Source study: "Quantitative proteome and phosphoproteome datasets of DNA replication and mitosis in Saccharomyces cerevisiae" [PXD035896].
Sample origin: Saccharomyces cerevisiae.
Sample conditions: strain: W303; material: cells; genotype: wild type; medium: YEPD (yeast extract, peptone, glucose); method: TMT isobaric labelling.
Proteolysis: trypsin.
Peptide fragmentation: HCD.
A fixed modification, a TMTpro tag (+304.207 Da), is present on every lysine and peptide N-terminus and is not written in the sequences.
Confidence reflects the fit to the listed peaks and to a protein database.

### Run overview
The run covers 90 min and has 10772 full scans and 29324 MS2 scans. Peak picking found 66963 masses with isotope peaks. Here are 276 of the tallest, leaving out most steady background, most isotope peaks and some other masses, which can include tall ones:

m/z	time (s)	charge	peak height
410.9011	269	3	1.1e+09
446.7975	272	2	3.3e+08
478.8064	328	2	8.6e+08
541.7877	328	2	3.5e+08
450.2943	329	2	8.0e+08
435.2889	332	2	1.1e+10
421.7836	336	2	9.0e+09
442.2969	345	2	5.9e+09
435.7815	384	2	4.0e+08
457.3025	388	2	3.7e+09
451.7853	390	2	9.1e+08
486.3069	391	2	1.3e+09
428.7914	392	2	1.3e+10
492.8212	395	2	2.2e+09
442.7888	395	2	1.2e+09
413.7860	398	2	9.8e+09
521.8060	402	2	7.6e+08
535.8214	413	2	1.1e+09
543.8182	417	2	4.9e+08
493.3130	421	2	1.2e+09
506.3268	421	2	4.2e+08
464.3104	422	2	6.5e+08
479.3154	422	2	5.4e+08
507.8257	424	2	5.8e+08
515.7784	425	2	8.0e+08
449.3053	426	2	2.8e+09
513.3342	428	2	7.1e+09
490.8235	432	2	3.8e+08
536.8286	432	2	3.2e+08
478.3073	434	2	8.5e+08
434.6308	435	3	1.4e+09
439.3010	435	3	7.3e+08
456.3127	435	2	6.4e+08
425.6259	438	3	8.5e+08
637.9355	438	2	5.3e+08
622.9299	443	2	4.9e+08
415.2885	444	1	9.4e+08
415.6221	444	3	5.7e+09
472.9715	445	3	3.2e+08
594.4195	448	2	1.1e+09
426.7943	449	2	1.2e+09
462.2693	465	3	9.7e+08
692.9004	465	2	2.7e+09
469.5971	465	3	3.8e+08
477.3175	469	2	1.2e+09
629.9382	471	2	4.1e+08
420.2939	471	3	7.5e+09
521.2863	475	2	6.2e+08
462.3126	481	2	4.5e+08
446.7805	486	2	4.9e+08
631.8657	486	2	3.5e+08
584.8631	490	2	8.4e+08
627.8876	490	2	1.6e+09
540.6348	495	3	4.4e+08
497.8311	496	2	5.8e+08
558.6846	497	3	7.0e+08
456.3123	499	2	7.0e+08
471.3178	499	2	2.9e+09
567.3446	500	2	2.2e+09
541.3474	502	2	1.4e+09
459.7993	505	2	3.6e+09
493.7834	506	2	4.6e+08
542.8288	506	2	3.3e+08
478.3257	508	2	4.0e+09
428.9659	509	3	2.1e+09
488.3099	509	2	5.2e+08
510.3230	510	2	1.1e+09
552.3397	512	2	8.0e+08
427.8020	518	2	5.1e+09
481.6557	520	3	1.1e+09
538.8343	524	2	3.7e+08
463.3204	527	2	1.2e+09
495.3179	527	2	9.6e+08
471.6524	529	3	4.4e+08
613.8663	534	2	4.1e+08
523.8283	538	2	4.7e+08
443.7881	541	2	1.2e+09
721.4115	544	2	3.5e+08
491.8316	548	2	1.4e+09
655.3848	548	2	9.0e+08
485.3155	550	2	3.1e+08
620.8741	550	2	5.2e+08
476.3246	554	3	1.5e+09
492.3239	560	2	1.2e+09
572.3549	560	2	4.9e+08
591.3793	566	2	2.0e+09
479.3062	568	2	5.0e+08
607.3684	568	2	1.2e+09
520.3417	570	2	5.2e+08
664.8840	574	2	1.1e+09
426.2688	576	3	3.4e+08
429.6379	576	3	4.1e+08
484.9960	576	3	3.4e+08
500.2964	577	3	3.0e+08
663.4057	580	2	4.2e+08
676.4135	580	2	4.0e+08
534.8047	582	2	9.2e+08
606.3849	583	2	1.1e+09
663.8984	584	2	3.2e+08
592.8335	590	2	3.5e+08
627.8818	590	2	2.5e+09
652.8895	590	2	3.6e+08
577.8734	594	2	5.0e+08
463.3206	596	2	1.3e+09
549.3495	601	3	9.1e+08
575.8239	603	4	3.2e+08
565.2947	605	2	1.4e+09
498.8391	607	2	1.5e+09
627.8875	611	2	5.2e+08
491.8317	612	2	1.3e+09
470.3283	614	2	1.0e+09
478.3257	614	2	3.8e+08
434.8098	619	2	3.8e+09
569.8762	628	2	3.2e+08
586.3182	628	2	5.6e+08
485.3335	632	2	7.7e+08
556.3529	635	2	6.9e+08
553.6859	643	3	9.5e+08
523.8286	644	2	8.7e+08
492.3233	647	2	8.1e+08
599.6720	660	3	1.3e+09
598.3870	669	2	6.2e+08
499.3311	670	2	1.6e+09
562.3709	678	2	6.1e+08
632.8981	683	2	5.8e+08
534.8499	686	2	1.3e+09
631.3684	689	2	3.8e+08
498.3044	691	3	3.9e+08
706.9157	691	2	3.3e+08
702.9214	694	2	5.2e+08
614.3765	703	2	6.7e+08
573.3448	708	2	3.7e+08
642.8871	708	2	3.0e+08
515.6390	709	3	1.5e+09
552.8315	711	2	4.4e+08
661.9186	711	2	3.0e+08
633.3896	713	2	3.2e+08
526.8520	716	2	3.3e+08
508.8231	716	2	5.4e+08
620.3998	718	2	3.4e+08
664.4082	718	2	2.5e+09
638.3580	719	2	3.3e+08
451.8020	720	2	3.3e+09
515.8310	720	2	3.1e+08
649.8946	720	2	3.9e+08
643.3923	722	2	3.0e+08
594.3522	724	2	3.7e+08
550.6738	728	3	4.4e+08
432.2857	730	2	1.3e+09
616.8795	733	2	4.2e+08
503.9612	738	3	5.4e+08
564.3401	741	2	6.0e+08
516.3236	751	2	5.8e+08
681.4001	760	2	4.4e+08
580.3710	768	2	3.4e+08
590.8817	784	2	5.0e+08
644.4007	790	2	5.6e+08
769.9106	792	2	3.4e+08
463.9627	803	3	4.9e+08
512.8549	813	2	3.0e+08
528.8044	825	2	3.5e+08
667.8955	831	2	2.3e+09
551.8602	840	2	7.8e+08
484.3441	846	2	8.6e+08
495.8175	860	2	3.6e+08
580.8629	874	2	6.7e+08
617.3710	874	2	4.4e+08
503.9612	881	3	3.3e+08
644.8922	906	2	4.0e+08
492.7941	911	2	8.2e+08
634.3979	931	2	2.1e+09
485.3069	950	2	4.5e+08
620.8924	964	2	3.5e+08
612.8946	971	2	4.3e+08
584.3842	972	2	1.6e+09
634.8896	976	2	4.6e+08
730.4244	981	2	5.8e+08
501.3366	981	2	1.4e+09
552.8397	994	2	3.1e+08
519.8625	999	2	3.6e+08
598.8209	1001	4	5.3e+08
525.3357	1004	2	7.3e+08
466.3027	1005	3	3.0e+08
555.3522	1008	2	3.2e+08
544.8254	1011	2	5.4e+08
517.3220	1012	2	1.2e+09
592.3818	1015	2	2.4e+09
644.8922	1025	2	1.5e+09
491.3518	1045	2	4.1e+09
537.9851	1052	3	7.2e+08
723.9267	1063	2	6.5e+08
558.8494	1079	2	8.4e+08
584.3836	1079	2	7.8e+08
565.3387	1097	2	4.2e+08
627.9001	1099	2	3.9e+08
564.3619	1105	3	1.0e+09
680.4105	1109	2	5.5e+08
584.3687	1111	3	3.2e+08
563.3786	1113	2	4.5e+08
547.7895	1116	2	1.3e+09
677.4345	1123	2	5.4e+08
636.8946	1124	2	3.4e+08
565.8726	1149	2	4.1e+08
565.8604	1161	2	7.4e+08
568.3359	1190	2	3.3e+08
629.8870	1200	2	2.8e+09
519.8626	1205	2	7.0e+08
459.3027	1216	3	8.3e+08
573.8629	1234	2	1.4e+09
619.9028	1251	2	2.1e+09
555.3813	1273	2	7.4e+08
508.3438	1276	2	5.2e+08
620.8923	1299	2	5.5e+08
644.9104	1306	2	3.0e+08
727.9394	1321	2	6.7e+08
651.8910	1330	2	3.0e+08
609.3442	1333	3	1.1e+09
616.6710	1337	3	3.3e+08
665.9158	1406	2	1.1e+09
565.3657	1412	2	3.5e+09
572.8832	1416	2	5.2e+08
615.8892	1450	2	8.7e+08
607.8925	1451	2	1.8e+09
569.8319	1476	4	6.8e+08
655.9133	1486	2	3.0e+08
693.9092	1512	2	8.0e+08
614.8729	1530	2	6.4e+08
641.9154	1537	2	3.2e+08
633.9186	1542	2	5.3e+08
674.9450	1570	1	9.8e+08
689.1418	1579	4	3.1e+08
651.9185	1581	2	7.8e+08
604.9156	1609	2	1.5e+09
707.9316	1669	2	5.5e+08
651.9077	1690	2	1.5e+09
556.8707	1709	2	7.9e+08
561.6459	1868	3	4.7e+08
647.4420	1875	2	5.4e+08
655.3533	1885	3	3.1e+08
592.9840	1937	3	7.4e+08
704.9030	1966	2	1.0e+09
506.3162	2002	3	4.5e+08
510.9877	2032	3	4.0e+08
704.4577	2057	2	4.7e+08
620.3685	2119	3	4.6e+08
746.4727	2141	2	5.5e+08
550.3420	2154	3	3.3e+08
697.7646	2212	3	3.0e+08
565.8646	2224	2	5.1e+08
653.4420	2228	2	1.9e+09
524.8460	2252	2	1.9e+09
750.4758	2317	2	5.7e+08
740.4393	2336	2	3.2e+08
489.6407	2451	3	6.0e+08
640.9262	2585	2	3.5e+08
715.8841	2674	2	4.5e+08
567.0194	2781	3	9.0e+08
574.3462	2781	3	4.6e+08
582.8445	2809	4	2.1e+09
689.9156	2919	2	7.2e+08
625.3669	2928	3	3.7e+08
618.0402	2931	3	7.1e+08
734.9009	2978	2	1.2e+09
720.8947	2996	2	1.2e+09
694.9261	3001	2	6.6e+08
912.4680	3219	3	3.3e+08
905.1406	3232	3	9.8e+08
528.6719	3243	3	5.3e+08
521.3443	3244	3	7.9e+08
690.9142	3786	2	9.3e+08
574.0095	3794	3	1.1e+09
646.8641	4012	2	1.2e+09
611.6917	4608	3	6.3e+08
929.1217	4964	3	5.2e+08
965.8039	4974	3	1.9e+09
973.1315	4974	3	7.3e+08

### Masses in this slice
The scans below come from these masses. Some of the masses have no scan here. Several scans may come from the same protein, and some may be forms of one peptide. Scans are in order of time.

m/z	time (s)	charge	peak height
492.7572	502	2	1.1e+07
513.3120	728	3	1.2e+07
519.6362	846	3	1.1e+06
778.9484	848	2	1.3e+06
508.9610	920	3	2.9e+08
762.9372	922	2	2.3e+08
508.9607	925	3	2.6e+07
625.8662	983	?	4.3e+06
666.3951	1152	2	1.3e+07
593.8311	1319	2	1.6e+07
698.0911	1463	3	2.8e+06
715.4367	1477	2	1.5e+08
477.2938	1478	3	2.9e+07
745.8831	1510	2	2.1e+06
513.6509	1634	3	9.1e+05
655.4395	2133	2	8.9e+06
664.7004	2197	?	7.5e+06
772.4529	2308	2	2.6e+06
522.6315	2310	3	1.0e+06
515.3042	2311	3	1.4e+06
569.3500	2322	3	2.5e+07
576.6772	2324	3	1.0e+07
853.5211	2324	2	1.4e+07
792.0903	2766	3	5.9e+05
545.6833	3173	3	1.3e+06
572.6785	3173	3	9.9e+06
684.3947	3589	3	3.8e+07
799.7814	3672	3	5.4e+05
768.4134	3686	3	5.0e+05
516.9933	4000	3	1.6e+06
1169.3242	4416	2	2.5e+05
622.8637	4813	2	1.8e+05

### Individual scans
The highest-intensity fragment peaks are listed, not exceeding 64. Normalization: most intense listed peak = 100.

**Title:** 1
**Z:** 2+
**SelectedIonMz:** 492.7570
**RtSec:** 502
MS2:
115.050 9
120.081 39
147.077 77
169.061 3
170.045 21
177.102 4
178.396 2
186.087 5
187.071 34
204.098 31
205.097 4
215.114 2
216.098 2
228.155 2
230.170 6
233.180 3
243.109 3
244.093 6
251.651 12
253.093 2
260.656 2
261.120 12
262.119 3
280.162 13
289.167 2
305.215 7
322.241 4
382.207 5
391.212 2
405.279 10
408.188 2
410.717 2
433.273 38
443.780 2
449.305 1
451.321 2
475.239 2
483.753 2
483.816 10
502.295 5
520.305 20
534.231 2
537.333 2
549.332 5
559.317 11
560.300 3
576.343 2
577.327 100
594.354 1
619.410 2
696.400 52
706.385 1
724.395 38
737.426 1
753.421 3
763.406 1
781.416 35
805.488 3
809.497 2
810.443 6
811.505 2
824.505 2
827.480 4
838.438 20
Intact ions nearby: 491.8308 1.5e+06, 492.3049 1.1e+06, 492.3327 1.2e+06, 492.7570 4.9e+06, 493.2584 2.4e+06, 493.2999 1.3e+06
What each peak is:
| m/z | ion |
|---|---|
| 147.077 | y1 |
| 204.098 | y2 |
| 261.120 | y3 |
| 408.188 | y4 |
| 433.273 | b1 |
| 520.305 | b2 |
| 577.327 | b3 |
| 724.395 | b4 |
| 781.416 | b5 |
| 838.438 | b6 |
| 186.087 | y2-H2O |
| 187.071 | y2-NH3 |
| 243.109 | y3-H2O |
| 244.093 | y3-NH3 |
| 534.231 | y6-H2O |
| 502.295 | b2-H2O |
| 559.317 | b3-H2O |
| 560.300 | b3-NH3 |
| 706.385 | b4-H2O |
| 763.406 | b5-H2O |
| 405.279 | a1 |
| 549.332 | a3 |
| 696.400 | a4 |
| 753.421 | a5 |
| 810.443 | a6 |
| 483.753 | precursor-H2O^2 |
| 115.050 | internal-GG |
| 177.102 | internal-GF-CO |
| 205.097 | internal-GF |
| 262.119 | internal-GFG |
| 120.081 | immonium F |
| 305.215 | tag ion |
Peptide matches:
1) QSGFGGQ: 0.99

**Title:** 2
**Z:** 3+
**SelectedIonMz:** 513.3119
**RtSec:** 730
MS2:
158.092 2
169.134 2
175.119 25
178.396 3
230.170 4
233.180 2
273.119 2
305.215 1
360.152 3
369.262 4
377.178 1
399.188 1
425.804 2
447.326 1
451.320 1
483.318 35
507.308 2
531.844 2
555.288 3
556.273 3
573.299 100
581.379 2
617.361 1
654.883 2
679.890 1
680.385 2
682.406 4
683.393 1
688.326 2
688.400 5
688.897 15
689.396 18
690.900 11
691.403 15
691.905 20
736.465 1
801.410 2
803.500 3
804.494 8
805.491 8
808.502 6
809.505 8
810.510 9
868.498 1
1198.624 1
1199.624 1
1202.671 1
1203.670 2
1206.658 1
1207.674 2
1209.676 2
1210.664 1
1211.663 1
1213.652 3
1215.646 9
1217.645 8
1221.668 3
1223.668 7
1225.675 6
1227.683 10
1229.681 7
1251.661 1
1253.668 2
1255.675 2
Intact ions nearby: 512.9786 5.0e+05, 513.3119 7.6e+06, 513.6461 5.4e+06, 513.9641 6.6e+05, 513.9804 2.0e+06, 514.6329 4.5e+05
What each peak is:
| m/z | ion |
|---|---|
| 175.119 | y1 |
| 377.178 | y3 |
| 573.299 | y5 |
| 688.326 | y6 |
| 801.410 | y7 |
| 369.262 | b1^2 |
| 425.804 | b2^2 |
| 483.318 | b3^2 |
| 531.844 | b4^2 |
| 581.379 | b5^2 |
| 682.406 | b7^2 |
| 158.092 | y1-NH3 |
| 273.119 | y2-NH3 |
| 360.152 | y3-NH3 |
| 555.288 | y5-H2O |
| 556.273 | y5-NH3 |
| 507.308 | precursor-H2O^3 |
| 399.188 | internal-DPVS |
| 305.215 | tag ion |
Peptide matches:
1) KLDPVSDR: 0.99

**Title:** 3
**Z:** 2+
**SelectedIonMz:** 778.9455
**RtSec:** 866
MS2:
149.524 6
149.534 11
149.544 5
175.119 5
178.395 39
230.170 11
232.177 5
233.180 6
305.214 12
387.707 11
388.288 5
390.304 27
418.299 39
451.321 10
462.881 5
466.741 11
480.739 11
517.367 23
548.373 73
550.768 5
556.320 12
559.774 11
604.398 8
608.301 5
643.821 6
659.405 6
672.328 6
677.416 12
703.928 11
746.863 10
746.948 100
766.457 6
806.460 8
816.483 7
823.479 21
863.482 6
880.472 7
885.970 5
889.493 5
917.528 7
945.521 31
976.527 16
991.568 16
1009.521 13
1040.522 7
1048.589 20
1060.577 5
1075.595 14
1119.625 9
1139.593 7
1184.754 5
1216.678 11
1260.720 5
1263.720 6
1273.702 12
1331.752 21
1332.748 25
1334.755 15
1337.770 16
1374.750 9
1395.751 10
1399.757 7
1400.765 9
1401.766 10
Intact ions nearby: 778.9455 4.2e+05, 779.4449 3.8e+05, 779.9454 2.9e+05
What each peak is:
| m/z | ion |
|---|---|
| 451.321 | y1 |
| 548.373 | y2 |
| 677.416 | y3 |
| 806.460 | y4 |
| 1040.522 | y6 |
| 1139.593 | y7 |
| 418.299 | b1 |
| 517.367 | b2 |
| 604.398 | b3 |
| 880.472 | b5 |
| 1009.521 | b6 |
| 659.405 | y3-H2O |
| 889.493 | y5-CH4SO |
| 976.527 | y6-CH4SO |
| 1075.595 | y7-CH4SO |
| 816.483 | b5-CH4SO |
| 945.521 | b6-CH4SO |
| 390.304 | a1 |
| 746.948 | precursor-CH4SO^2 |
| 305.214 | tag ion |
Peptide matches:
1) IVSM[+15.9949]EEPK: 0.99

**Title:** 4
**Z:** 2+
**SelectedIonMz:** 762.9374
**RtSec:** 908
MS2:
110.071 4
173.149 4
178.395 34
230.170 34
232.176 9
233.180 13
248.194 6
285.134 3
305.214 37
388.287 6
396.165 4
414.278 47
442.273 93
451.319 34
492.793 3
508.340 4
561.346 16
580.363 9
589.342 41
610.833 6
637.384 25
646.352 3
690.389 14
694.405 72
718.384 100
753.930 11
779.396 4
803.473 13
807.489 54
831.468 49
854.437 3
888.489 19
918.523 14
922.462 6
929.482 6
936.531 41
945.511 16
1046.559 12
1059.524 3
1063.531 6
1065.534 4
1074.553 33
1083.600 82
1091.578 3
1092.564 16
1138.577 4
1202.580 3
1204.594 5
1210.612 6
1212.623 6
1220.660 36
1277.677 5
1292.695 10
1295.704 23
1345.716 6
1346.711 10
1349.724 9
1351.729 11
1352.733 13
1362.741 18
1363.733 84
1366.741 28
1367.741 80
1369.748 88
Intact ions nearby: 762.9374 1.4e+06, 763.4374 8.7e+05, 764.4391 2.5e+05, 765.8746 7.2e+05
What each peak is:
| m/z | ion |
|---|---|
| 451.319 | y1 |
| 580.363 | y2 |
| 637.384 | y3 |
| 694.405 | y4 |
| 807.489 | y5 |
| 936.531 | y6 |
| 1083.600 | y7 |
| 442.273 | b1 |
| 589.342 | b2 |
| 718.384 | b3 |
| 831.468 | b4 |
| 888.489 | b5 |
| 945.511 | b6 |
| 1074.553 | b7 |
| 918.523 | y6-H2O |
| 414.278 | a1 |
| 561.346 | a2 |
| 690.389 | a3 |
| 803.473 | a4 |
| 1046.559 | a7 |
| 753.930 | precursor-H2O^2 |
| 110.071 | immonium H |
| 305.214 | tag ion |
Peptide matches:
1) HFELGGEK: 0.99

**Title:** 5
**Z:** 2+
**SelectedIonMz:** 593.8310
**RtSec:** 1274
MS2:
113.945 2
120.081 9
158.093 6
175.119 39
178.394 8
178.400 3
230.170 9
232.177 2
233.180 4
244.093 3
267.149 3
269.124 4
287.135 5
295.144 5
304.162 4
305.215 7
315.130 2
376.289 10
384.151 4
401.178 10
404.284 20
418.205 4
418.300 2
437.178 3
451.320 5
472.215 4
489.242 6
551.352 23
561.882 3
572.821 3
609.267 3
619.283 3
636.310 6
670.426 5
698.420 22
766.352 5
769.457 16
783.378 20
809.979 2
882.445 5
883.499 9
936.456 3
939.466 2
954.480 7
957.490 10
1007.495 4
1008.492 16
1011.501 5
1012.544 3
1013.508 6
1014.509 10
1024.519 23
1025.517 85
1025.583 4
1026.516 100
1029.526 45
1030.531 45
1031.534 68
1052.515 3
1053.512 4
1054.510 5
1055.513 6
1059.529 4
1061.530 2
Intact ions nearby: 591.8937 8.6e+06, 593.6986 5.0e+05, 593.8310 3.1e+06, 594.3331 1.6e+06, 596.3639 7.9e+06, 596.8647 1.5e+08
What each peak is:
| m/z | ion |
|---|---|
| 175.119 | y1 |
| 304.162 | y2 |
| 418.205 | y3 |
| 489.242 | y4 |
| 636.310 | y5 |
| 783.378 | y6 |
| 404.284 | b1 |
| 551.352 | b2 |
| 698.420 | b3 |
| 769.457 | b4 |
| 883.499 | b5 |
| 1012.544 | b6 |
| 158.093 | y1-NH3 |
| 287.135 | y2-NH3 |
| 401.178 | y3-NH3 |
| 472.215 | y4-NH3 |
| 619.283 | y5-NH3 |
| 766.352 | y6-NH3 |
| 376.289 | a1 |
| 670.426 | a3 |
| 315.130 | internal-ANE |
| 120.081 | immonium F |
| 305.215 | tag ion |
Peptide matches:
1) VFFANER: 0.99

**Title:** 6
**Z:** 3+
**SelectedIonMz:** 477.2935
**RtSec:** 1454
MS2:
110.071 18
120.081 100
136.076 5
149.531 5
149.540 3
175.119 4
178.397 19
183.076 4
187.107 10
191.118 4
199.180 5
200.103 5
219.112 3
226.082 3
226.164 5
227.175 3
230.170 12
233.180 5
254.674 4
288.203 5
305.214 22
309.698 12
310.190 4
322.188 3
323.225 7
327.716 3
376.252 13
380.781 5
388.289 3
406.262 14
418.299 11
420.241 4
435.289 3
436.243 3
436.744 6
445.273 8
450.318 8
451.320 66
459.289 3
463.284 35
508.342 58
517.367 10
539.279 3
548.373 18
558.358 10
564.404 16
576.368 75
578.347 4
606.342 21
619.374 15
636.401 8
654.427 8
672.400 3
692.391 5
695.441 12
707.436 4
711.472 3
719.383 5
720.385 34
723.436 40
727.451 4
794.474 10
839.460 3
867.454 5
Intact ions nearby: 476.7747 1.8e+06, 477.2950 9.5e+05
What each peak is:
| m/z | ion |
|---|---|
| 451.320 | y1 |
| 226.164 | y1^2 |
| 508.342 | y2 |
| 254.674 | y2^2 |
| 636.401 | y3 |
| 707.436 | y4 |
| 376.252 | b1 |
| 463.284 | b2 |
| 576.368 | b3 |
| 723.436 | b4 |
| 794.474 | b5 |
| 619.374 | y3-NH3 |
| 310.190 | y3-NH3^2 |
| 445.273 | b2-H2O |
| 558.358 | b3-H2O |
| 435.289 | a2 |
| 548.373 | a3 |
| 695.441 | a4 |
| 191.118 | internal-FA-CO |
| 200.103 | internal-AQ |
| 219.112 | internal-FA |
| 120.081 | immonium F |
| 305.214 | tag ion |
Peptide matches:
1) ASLFAQGK: 0.99

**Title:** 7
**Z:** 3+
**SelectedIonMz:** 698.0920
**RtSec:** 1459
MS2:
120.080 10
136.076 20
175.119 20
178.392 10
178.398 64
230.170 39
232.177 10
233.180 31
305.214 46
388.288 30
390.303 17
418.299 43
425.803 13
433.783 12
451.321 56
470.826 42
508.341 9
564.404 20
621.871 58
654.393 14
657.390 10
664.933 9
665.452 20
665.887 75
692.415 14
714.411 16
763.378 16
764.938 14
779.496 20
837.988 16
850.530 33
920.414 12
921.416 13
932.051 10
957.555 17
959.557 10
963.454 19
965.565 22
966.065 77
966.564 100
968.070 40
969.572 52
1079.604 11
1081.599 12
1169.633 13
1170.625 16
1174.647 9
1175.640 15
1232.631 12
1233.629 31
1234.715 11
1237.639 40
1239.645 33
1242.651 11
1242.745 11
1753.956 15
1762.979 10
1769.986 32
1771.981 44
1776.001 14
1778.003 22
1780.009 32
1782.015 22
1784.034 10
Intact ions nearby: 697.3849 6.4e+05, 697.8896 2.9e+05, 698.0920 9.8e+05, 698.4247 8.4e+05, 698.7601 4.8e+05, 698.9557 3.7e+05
What each peak is:
| m/z | ion |
|---|---|
| 564.404 | y2 |
| 665.452 | y3 |
| 779.496 | y4 |
| 850.530 | y5 |
| 965.565 | y6 |
| 1079.604 | y7 |
| 837.988 | y9^2 |
| 418.299 | b1 |
| 425.803 | b2^2 |
| 1242.745 | b5 |
| 621.871 | b5^2 |
| 657.390 | b6^2 |
| 714.411 | b7^2 |
| 764.938 | b8^2 |
| 390.303 | a1 |
| 692.415 | precursor-NH3^3 |
| 136.076 | immonium Y |
| 305.214 | tag ion |
Peptide matches:
1) LKYNDANTKL: 0.99

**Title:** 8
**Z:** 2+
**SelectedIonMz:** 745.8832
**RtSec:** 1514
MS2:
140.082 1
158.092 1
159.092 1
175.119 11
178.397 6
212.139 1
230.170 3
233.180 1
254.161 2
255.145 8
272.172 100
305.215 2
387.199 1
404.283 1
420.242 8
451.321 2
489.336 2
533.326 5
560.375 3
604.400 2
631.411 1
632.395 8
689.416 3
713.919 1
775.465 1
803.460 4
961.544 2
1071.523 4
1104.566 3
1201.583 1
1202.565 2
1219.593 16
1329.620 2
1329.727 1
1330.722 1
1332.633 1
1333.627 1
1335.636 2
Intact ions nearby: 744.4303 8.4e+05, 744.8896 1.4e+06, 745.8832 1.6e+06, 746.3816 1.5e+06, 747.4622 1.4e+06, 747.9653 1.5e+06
What each peak is:
| m/z | ion |
|---|---|
| 175.119 | y1 |
| 272.172 | y2 |
| 387.199 | y3 |
| 1071.523 | y9 |
| 420.242 | b1 |
| 533.326 | b2 |
| 632.395 | b3 |
| 689.416 | b4 |
| 803.460 | b5 |
| 1104.566 | b7 |
| 1219.593 | b8 |
| 158.092 | y1-NH3 |
| 254.161 | y2-H2O |
| 255.145 | y2-NH3 |
| 1201.583 | b8-H2O |
| 1202.565 | b8-NH3 |
| 604.400 | a3 |
| 775.465 | a5 |
| 159.092 | immonium W |
| 305.215 | tag ion |
Peptide matches:
1) DLVGNWDDPR: 0.99

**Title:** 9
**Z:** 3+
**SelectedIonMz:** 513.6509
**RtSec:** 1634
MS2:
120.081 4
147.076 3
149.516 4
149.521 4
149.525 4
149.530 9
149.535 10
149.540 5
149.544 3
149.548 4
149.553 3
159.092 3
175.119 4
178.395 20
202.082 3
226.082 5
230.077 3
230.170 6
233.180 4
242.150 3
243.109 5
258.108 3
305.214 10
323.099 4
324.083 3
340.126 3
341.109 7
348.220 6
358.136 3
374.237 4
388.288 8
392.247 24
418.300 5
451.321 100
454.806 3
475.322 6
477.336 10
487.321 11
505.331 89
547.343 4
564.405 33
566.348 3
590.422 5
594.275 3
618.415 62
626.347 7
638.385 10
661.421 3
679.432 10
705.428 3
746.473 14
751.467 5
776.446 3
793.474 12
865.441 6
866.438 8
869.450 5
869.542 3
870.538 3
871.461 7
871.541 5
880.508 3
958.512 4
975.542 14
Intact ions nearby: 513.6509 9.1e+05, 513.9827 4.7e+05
What each peak is:
| m/z | ion |
|---|---|
| 451.321 | y1 |
| 564.405 | y2 |
| 679.432 | y3 |
| 793.474 | y4 |
| 392.247 | b1 |
| 505.331 | b2 |
| 618.415 | b3 |
| 746.473 | b4 |
| 975.542 | b6 |
| 661.421 | y3-H2O |
| 776.446 | y4-NH3 |
| 487.321 | b2-H2O |
| 958.512 | b6-NH3 |
| 477.336 | a2 |
| 590.422 | a3 |
| 202.082 | internal-ND-CO |
| 230.077 | internal-ND |
| 242.150 | internal-LQ |
| 243.109 | internal-QN |
| 358.136 | internal-QND |
| 305.214 | tag ion |
Peptide matches:
1) SILQNDIK: 0.99

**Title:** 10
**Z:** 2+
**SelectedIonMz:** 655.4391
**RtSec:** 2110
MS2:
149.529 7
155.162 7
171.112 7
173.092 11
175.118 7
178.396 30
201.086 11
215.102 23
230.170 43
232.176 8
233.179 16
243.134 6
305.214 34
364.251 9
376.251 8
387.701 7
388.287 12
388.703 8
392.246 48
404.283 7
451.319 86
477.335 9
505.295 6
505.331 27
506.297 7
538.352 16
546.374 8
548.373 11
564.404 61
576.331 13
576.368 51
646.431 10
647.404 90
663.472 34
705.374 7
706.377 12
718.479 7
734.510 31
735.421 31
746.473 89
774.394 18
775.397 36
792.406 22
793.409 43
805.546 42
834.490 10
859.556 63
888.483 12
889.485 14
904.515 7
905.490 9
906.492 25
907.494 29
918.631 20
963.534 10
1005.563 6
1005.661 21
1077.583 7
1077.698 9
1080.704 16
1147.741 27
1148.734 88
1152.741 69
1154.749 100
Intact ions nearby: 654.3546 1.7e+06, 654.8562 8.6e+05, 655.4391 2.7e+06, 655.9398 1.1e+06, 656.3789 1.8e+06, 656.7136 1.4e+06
What each peak is:
| m/z | ion |
|---|---|
| 451.319 | y1 |
| 564.404 | y2 |
| 663.472 | y3 |
| 734.510 | y4 |
| 805.546 | y5 |
| 918.631 | y6 |
| 392.246 | b1 |
| 505.331 | b2 |
| 576.368 | b3 |
| 647.404 | b4 |
| 746.473 | b5 |
| 859.556 | b6 |
| 364.251 | a1 |
| 477.335 | a2 |
| 548.373 | a3 |
| 718.479 | a5 |
| 646.431 | precursor-H2O^2 |
| 171.112 | internal-AV |
| 305.214 | tag ion |
Peptide matches:
1) SIAAVLK: 0.99

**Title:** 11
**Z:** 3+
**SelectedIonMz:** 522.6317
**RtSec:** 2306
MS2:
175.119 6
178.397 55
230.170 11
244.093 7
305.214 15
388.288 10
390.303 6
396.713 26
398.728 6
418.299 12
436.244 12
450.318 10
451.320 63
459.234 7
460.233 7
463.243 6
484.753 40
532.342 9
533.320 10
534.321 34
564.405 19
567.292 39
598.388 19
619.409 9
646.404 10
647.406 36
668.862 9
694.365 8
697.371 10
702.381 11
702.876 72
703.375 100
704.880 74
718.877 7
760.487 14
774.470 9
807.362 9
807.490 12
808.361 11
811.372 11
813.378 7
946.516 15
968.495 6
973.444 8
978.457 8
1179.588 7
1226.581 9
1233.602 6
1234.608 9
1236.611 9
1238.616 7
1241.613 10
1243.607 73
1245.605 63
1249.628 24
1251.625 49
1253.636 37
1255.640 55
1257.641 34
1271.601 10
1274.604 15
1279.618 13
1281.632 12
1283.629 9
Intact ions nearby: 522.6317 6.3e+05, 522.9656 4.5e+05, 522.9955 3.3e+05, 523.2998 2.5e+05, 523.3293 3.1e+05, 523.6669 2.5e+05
What each peak is:
| m/z | ion |
|---|---|
| 451.320 | y1 |
| 598.388 | y2 |
| 396.713 | y4^2 |
| 418.299 | b1 |
| 532.342 | b2 |
| 774.470 | b4 |
| 968.495 | b6 |
| 390.303 | a1 |
| 305.214 | tag ion |
Peptide matches:
1) LNLEGDFK, carrying a sodium ion in place of a proton (+21.982 Da) at an undetermined site: 0.40

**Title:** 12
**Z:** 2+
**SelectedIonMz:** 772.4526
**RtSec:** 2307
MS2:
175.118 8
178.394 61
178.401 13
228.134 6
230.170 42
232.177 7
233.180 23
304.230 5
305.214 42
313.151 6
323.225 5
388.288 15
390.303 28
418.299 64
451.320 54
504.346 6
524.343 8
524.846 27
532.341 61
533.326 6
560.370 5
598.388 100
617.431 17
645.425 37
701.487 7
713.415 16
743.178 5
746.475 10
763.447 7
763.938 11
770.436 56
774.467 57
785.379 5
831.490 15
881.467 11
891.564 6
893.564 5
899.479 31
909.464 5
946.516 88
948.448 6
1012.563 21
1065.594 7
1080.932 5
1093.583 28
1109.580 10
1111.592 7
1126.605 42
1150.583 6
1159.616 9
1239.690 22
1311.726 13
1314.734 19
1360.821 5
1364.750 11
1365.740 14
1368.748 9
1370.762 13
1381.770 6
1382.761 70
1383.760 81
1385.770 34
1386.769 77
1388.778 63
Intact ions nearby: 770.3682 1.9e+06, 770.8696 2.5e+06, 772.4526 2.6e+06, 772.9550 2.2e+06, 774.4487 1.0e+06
What each peak is:
| m/z | ion |
|---|---|
| 451.320 | y1 |
| 598.388 | y2 |
| 713.415 | y3 |
| 770.436 | y4 |
| 899.479 | y5 |
| 1012.563 | y6 |
| 1126.605 | y7 |
| 418.299 | b1 |
| 532.341 | b2 |
| 645.425 | b3 |
| 774.467 | b4 |
| 831.490 | b5 |
| 946.516 | b6 |
| 1093.583 | b7 |
| 881.467 | y5-H2O |
| 1109.580 | y7-NH3 |
| 390.303 | a1 |
| 504.346 | a2 |
| 617.431 | a3 |
| 746.475 | a4 |
| 1065.594 | a7 |
| 763.447 | precursor-H2O^2 |
| 763.938 | precursor-NH3^2 |
| 228.134 | internal-NL |
| 305.214 | tag ion |
Peptide matches:
1) LNLEGDFK: 0.99

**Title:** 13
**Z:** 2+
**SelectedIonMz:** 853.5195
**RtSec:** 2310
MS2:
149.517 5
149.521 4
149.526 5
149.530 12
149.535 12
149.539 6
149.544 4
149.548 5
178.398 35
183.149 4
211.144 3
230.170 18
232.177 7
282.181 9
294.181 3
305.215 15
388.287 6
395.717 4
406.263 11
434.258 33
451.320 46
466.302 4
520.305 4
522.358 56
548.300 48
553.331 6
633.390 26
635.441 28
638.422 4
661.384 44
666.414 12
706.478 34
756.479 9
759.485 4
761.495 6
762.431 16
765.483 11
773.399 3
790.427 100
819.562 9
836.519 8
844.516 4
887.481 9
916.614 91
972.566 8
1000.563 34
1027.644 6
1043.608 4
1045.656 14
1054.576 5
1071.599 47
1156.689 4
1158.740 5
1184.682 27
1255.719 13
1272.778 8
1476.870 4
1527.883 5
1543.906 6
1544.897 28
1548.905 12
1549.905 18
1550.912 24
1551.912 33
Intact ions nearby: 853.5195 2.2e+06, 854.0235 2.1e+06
What each peak is:
| m/z | ion |
|---|---|
| 451.320 | y1 |
| 522.358 | y2 |
| 635.441 | y3 |
| 706.478 | y4 |
| 819.562 | y5 |
| 916.614 | y6 |
| 1045.656 | y7 |
| 1158.740 | y8 |
| 1272.778 | y9 |
| 434.258 | b1 |
| 548.300 | b2 |
| 661.384 | b3 |
| 790.427 | b4 |
| 887.481 | b5 |
| 1000.563 | b6 |
| 1071.599 | b7 |
| 1184.682 | b8 |
| 1255.719 | b9 |
| 1027.644 | y7-H2O |
| 773.399 | b4-NH3 |
| 1054.576 | b7-NH3 |
| 406.263 | a1 |
| 520.305 | a2 |
| 633.390 | a3 |
| 762.431 | a4 |
| 972.566 | a6 |
| 1043.608 | a7 |
| 1156.689 | a8 |
| 844.516 | precursor-H2O^2 |
| 183.149 | internal-PL-CO |
| 211.144 | internal-PL |
| 282.181 | internal-PLA |
| 466.302 | internal-PLAIA |
| 305.215 | tag ion |
Peptide matches:
1) ENIEPLAIAK: 0.99

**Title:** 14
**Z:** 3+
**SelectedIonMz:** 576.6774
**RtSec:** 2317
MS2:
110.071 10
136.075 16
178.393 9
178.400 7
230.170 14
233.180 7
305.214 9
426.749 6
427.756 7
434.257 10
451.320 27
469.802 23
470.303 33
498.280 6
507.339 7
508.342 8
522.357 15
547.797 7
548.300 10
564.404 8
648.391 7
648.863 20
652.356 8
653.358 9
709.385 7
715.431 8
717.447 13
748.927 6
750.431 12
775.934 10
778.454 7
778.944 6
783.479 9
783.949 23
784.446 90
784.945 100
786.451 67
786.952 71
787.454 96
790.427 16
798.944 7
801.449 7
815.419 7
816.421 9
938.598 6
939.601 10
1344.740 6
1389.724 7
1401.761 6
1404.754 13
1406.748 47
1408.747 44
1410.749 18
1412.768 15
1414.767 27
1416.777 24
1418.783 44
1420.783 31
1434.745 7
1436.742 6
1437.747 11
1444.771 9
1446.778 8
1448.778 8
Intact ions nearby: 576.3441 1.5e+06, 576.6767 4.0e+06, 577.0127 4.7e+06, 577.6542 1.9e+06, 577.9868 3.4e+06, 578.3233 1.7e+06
What each peak is: no ion series assigned
Peptide matches: no peptide assigned

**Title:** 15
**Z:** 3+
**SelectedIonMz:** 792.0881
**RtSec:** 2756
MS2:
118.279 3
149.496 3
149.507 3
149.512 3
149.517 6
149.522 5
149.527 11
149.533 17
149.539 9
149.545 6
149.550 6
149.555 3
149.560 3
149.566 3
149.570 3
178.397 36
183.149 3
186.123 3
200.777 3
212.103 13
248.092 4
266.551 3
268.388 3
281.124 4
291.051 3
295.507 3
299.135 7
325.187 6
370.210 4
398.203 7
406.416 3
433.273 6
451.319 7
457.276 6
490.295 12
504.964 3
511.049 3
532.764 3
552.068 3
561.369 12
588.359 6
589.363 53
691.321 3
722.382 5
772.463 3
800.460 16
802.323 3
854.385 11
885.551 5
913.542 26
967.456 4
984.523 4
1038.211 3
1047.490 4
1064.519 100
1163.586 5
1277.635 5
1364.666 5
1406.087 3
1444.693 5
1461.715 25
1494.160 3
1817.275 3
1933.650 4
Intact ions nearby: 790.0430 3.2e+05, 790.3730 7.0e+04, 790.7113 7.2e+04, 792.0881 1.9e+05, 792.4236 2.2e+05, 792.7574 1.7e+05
What each peak is:
| m/z | ion |
|---|---|
| 691.321 | y5 |
| 854.385 | y6 |
| 1064.519 | y8 |
| 532.764 | y8^2 |
| 1163.586 | y9 |
| 1277.635 | y10 |
| 1364.666 | y11 |
| 1461.715 | y12 |
| 433.273 | b1 |
| 490.295 | b2 |
| 589.363 | b3 |
| 800.460 | b5 |
| 913.542 | b6 |
| 1047.490 | y8-NH3 |
| 1444.693 | y12-NH3 |
| 561.369 | a3 |
| 772.463 | a5 |
| 885.551 | a6 |
| 212.103 | internal-PN |
| 281.124 | internal-PSN-H2O |
| 299.135 | internal-PSN |
| 325.187 | internal-PNL |
| 398.203 | internal-PSNV |
Peptide matches:
1) QGVPNLPSNVPLYQQMER: 0.99

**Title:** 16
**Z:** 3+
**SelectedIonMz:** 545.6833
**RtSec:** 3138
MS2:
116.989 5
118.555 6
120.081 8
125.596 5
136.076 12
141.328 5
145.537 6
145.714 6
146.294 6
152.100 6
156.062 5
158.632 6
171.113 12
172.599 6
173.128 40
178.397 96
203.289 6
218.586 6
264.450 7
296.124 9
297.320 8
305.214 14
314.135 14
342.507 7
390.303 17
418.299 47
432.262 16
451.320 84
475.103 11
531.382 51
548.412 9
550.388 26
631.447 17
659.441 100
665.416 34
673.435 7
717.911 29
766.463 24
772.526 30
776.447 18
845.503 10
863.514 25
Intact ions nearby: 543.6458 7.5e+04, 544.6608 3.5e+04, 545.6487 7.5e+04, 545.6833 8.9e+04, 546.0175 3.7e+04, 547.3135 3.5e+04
What each peak is:
| m/z | ion |
|---|---|
| 451.320 | y1 |
| 550.388 | y2 |
| 665.416 | y3 |
| 766.463 | y4 |
| 863.514 | y5 |
| 432.262 | y5^2 |
| 418.299 | b1 |
| 531.382 | b2 |
| 659.441 | b3 |
| 772.526 | b4 |
| 845.503 | y5-H2O |
| 390.303 | a1 |
| 631.447 | a3 |
| 296.124 | internal-PTD-H2O |
| 314.135 | internal-PTD |
| 305.214 | tag ion |
Peptide matches:
1) ILQLPTDVK: 0.99

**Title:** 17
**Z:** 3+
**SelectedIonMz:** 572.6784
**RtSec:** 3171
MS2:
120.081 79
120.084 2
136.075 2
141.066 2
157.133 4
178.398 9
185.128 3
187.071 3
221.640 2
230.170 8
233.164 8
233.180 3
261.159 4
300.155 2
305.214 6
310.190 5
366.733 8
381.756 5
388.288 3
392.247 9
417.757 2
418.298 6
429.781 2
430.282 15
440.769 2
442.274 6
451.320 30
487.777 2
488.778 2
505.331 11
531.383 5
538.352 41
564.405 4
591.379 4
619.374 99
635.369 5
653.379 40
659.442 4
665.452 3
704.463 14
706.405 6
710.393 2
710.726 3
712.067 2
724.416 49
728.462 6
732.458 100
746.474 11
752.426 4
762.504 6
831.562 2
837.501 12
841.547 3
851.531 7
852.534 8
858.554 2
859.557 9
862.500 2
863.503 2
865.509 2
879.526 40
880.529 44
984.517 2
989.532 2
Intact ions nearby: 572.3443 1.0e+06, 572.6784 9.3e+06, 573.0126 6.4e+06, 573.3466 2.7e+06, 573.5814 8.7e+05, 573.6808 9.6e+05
What each peak is:
| m/z | ion |
|---|---|
| 451.320 | y1 |
| 538.352 | y2 |
| 653.379 | y3 |
| 724.416 | y4 |
| 837.501 | y5 |
| 392.247 | b1 |
| 505.331 | b2 |
| 619.374 | b3 |
| 732.458 | b4 |
| 879.526 | b5 |
| 635.369 | y3-H2O |
| 706.405 | y4-H2O |
| 862.500 | b5-NH3 |
| 591.379 | a3 |
| 704.463 | a4 |
| 851.531 | a5 |
| 157.133 | internal-IA-CO |
| 185.128 | internal-IA |
| 187.071 | internal-AD |
| 233.164 | internal-LF-CO |
| 261.159 | internal-LF |
| 300.155 | internal-IAD |
| 120.081 | immonium F |
| 305.214 | tag ion |
| 863.503 | b5-NH3 isotope |
| 880.529 | b5 isotope |
Peptide matches:
1) SLNLFIADSK: 0.99

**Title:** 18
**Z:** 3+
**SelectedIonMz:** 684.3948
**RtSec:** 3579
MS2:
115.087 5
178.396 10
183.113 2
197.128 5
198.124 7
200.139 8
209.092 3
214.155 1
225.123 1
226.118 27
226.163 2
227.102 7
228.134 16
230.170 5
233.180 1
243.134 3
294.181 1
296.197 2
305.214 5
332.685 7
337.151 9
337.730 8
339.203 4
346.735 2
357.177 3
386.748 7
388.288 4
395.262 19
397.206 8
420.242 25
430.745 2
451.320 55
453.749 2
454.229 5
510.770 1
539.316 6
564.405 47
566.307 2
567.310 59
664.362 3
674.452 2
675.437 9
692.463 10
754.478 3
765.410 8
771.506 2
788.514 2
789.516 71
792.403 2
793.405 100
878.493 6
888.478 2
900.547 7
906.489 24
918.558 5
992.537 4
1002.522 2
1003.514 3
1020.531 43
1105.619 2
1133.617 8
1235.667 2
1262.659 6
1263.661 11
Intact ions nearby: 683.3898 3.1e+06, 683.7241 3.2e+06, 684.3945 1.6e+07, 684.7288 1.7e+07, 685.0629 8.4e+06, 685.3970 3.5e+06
What each peak is:
| m/z | ion |
|---|---|
| 451.320 | y1 |
| 226.163 | y1^2 |
| 564.405 | y2 |
| 692.463 | y3 |
| 346.735 | y3^2 |
| 789.516 | y4 |
| 395.262 | y4^2 |
| 918.558 | y5 |
| 420.242 | b1 |
| 567.310 | b2 |
| 664.362 | b3 |
| 793.405 | b4 |
| 906.489 | b5 |
| 1020.531 | b6 |
| 1133.617 | b7 |
| 1262.659 | b8 |
| 674.452 | y3-H2O |
| 675.437 | y3-NH3 |
| 771.506 | y4-H2O |
| 386.748 | y4-NH3^2 |
| 900.547 | y5-H2O |
| 888.478 | b5-H2O |
| 1002.522 | b6-H2O |
| 1003.514 | b6-NH3 |
| 539.316 | a2 |
| 765.410 | a4 |
| 878.493 | a5 |
| 992.537 | a6 |
| 1105.619 | a7 |
| 198.124 | internal-PQ-CO |
| 200.139 | internal-IN-CO |
| 209.092 | internal-PE-H2O |
| 225.123 | internal-EI-H2O |
| 226.118 | internal-PQ |
| 227.102 | internal-PE |
| 228.134 | internal-IN |
| 243.134 | internal-EI |
| 339.203 | internal-PQL |
| 357.177 | internal-EIN |
| 454.229 | internal-PEIN |
| 305.214 | tag ion |
Peptide matches:
1) DFPEINIEPQLK: 0.99

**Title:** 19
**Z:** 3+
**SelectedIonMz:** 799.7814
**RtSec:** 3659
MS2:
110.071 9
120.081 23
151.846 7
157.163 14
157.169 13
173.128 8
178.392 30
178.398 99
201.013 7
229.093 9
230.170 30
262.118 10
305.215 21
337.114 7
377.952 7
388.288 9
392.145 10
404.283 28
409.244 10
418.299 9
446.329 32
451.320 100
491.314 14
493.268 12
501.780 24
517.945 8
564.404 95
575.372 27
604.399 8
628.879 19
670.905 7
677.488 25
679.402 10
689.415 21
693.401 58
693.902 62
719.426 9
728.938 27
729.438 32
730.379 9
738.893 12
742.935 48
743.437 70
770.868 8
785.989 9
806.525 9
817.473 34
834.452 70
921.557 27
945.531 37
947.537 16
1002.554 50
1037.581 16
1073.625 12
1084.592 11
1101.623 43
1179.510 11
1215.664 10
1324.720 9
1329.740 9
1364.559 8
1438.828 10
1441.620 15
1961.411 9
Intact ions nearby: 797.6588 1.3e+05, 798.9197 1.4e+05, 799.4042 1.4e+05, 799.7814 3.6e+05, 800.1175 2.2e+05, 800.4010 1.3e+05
What each peak is: no ion series assigned
Peptide matches: unknown

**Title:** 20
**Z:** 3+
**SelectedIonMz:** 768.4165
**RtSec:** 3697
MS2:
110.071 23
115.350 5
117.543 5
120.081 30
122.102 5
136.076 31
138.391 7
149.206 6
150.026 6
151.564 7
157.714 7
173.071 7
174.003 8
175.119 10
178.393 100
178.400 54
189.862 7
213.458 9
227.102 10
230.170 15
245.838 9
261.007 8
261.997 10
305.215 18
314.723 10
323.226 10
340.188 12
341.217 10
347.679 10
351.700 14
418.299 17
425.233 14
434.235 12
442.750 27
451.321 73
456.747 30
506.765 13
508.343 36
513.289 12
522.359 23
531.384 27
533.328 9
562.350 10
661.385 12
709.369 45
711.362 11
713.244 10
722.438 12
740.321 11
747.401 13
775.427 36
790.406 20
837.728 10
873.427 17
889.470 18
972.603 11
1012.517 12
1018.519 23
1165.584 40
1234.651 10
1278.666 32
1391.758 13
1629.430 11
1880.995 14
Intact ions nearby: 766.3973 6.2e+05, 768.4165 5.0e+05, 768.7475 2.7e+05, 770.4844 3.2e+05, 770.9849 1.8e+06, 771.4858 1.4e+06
What each peak is:
| m/z | ion |
|---|---|
| 175.119 | y1 |
| 790.406 | y7 |
| 889.470 | y8 |
| 1018.519 | y9 |
| 1165.584 | y10 |
| 1278.666 | y11 |
| 1391.758 | y12 |
| 533.328 | b2 |
| 661.385 | b3 |
| 775.427 | b4 |
| 456.747 | b5^2 |
| 513.289 | b6^2 |
| 110.071 | immonium H |
| 120.081 | immonium F |
| 305.215 | tag ion |
Peptide matches:
1) DLQNHLLFEVATEVTNR: 0.95
2) LDQNHLLFEVATEVTNR: 0.05
The peaks leave doubt about the order of one residue pair.

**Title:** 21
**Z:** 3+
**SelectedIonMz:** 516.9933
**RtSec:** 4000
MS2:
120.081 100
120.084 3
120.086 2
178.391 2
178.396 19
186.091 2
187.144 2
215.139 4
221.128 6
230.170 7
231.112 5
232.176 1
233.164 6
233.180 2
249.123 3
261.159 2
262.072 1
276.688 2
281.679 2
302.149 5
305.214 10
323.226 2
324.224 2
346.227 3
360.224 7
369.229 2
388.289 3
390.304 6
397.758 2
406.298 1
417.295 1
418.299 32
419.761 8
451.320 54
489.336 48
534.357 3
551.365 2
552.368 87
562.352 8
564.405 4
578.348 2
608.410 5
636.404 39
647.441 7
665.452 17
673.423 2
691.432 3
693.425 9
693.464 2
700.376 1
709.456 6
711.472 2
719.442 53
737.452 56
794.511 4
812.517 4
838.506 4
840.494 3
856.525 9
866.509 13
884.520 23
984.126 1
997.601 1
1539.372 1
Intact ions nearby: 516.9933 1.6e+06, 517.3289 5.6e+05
What each peak is:
| m/z | ion |
|---|---|
| 451.320 | y1 |
| 552.368 | y2 |
| 276.688 | y2^2 |
| 665.452 | y3 |
| 812.517 | y4 |
| 418.299 | b1 |
| 489.336 | b2 |
| 636.404 | b3 |
| 737.452 | b4 |
| 884.520 | b5 |
| 997.601 | b6 |
| 534.357 | y2-H2O |
| 647.441 | y3-H2O |
| 324.224 | y3-H2O^2 |
| 794.511 | y4-H2O |
| 397.758 | y4-H2O^2 |
| 719.442 | b4-H2O |
| 866.509 | b5-H2O |
| 390.304 | a1 |
| 608.410 | a3 |
| 709.456 | a4 |
| 856.525 | a5 |
| 187.144 | internal-LT-CO |
| 215.139 | internal-LT |
| 221.128 | internal-FT-CO |
| 231.112 | internal-FT-H2O |
| 233.164 | internal-FL-CO |
| 249.123 | internal-FT |
| 261.159 | internal-FL |
| 120.081 | immonium F |
| 305.214 | tag ion |
Peptide matches:
1) IAFTFLTK: 0.99

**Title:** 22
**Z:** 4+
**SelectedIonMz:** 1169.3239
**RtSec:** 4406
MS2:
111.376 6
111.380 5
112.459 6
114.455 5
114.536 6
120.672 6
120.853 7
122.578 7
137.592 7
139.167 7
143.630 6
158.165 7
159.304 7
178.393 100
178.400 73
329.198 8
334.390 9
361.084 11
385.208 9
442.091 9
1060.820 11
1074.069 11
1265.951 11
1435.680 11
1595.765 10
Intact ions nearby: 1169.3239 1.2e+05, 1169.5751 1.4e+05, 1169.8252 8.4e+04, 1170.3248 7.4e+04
What each peak is: no ion series assigned
Peptide matches: not identified

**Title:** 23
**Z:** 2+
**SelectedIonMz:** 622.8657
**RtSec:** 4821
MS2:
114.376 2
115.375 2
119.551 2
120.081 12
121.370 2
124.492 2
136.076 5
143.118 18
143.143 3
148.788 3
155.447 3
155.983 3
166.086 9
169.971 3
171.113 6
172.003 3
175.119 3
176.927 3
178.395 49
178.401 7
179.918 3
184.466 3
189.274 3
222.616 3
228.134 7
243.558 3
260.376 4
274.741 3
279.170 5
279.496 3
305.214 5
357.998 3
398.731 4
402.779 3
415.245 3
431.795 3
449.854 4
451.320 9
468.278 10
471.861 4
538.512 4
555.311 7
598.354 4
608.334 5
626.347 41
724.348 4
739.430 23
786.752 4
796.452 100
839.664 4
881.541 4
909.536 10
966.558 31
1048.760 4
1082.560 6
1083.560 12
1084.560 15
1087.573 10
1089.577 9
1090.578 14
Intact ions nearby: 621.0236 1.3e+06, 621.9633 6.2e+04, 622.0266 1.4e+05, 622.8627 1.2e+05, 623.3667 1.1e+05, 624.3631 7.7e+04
What each peak is:
| m/z | ion |
|---|---|
| 166.086 | y1 |
| 279.170 | y2 |
| 468.278 | b1 |
| 555.311 | b2 |
| 626.347 | b3 |
| 739.430 | b4 |
| 796.452 | b5 |
| 909.536 | b6 |
| 966.558 | b7 |
| 608.334 | b3-H2O |
| 598.354 | a3 |
| 881.541 | a6 |
| 143.118 | internal-LG-CO |
| 171.113 | internal-LG |
| 228.134 | internal-GLG |
| 120.081 | immonium F |
| 136.076 | immonium Y |
| 305.214 | tag ion |
Peptide matches:
1) YSALGLGLF: 0.99

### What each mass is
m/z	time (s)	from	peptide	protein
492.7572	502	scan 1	QSGFGGQ	RPL42A
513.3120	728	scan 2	KLDPVSDR	FMC1
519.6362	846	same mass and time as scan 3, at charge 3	IVSM[+15.9949]EEPK	CIR1
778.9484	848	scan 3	IVSM[+15.9949]EEPK	CIR1
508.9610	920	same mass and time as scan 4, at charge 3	HFELGGEK	RPL42A
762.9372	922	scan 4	HFELGGEK	RPL42A
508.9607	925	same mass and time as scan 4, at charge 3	HFELGGEK	RPL42A
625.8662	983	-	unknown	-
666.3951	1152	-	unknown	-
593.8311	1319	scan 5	VFFANER	VTC1
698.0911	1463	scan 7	LKYNDANTKL	VTC1
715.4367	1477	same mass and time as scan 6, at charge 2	ASLFAQGK	RPL42A
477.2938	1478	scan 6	ASLFAQGK	RPL42A
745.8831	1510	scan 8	DLVGNWDDPR	GUS1
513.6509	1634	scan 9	SILQNDIK	FMC1
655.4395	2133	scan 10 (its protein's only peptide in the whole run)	SIAAVLK	PSE1 (rests on one peptide)
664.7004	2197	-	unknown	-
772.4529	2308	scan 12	LNLEGDFK	GUS1
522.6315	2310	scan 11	LNLEGDFK plus a sodium ion in place of a proton (+21.982 Da), site not determined (only a guess)	GUS1, if the peptide is right
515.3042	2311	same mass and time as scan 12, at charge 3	LNLEGDFK	GUS1
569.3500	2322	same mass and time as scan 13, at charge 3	ENIEPLAIAK	CIR1
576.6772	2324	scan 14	unknown	-
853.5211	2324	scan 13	ENIEPLAIAK	CIR1
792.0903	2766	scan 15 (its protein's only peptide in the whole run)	QGVPNLPSNVPLYQQMER	MSB1 (rests on one peptide)
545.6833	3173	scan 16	ILQLPTDVK	NMD2
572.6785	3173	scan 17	SLNLFIADSK	FMC1
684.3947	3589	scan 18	DFPEINIEPQLK	CIR1
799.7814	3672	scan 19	unknown	-
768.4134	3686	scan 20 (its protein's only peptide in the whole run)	DLQNHLLFEVATEVTNR	GSY1 (rests on one peptide)
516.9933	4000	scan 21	IAFTFLTK	NMD2
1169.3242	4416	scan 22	unknown	-
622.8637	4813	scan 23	YSALGLGLF	TIM11

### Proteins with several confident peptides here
- Scans 1, 4 and 6: 3 peptides of Large ribosomal subunit protein eL42A (RPL42A, P0CX27). These scans cover residues 33-40, 47-53 and 90-97 of its 106 residues.
- Scans 2, 9 and 17: 3 peptides of ATP synthase assembly factor FMC1, mitochondrial (FMC1, P40491). These scans cover residues 64-81 and 85-92 of its 155 residues.
- Scans 3, 13 and 18: 3 peptides of Probable electron transfer flavoprotein subunit beta (CIR1, P42940). These scans cover residues 100-109 and 218-237 of its 261 residues.
- Scans 5 and 7: 2 peptides of Vacuolar transporter chaperone complex subunit 1 (VTC1, P40046). These scans cover residues 25-31 and 120-129 of its 129 residues.
- Scans 8 and 12: 2 peptides of Glutamate--tRNA ligase, cytoplasmic (GUS1, P46655). These scans cover residues 450-459 and 596-603 of its 708 residues. Scan 11 may belong here too.
- Scans 16 and 21: 2 peptides of Nonsense-mediated mRNA decay protein 2 (NMD2, P38798). These scans cover residues 1036-1043 and 1052-1060 of its 1089 residues.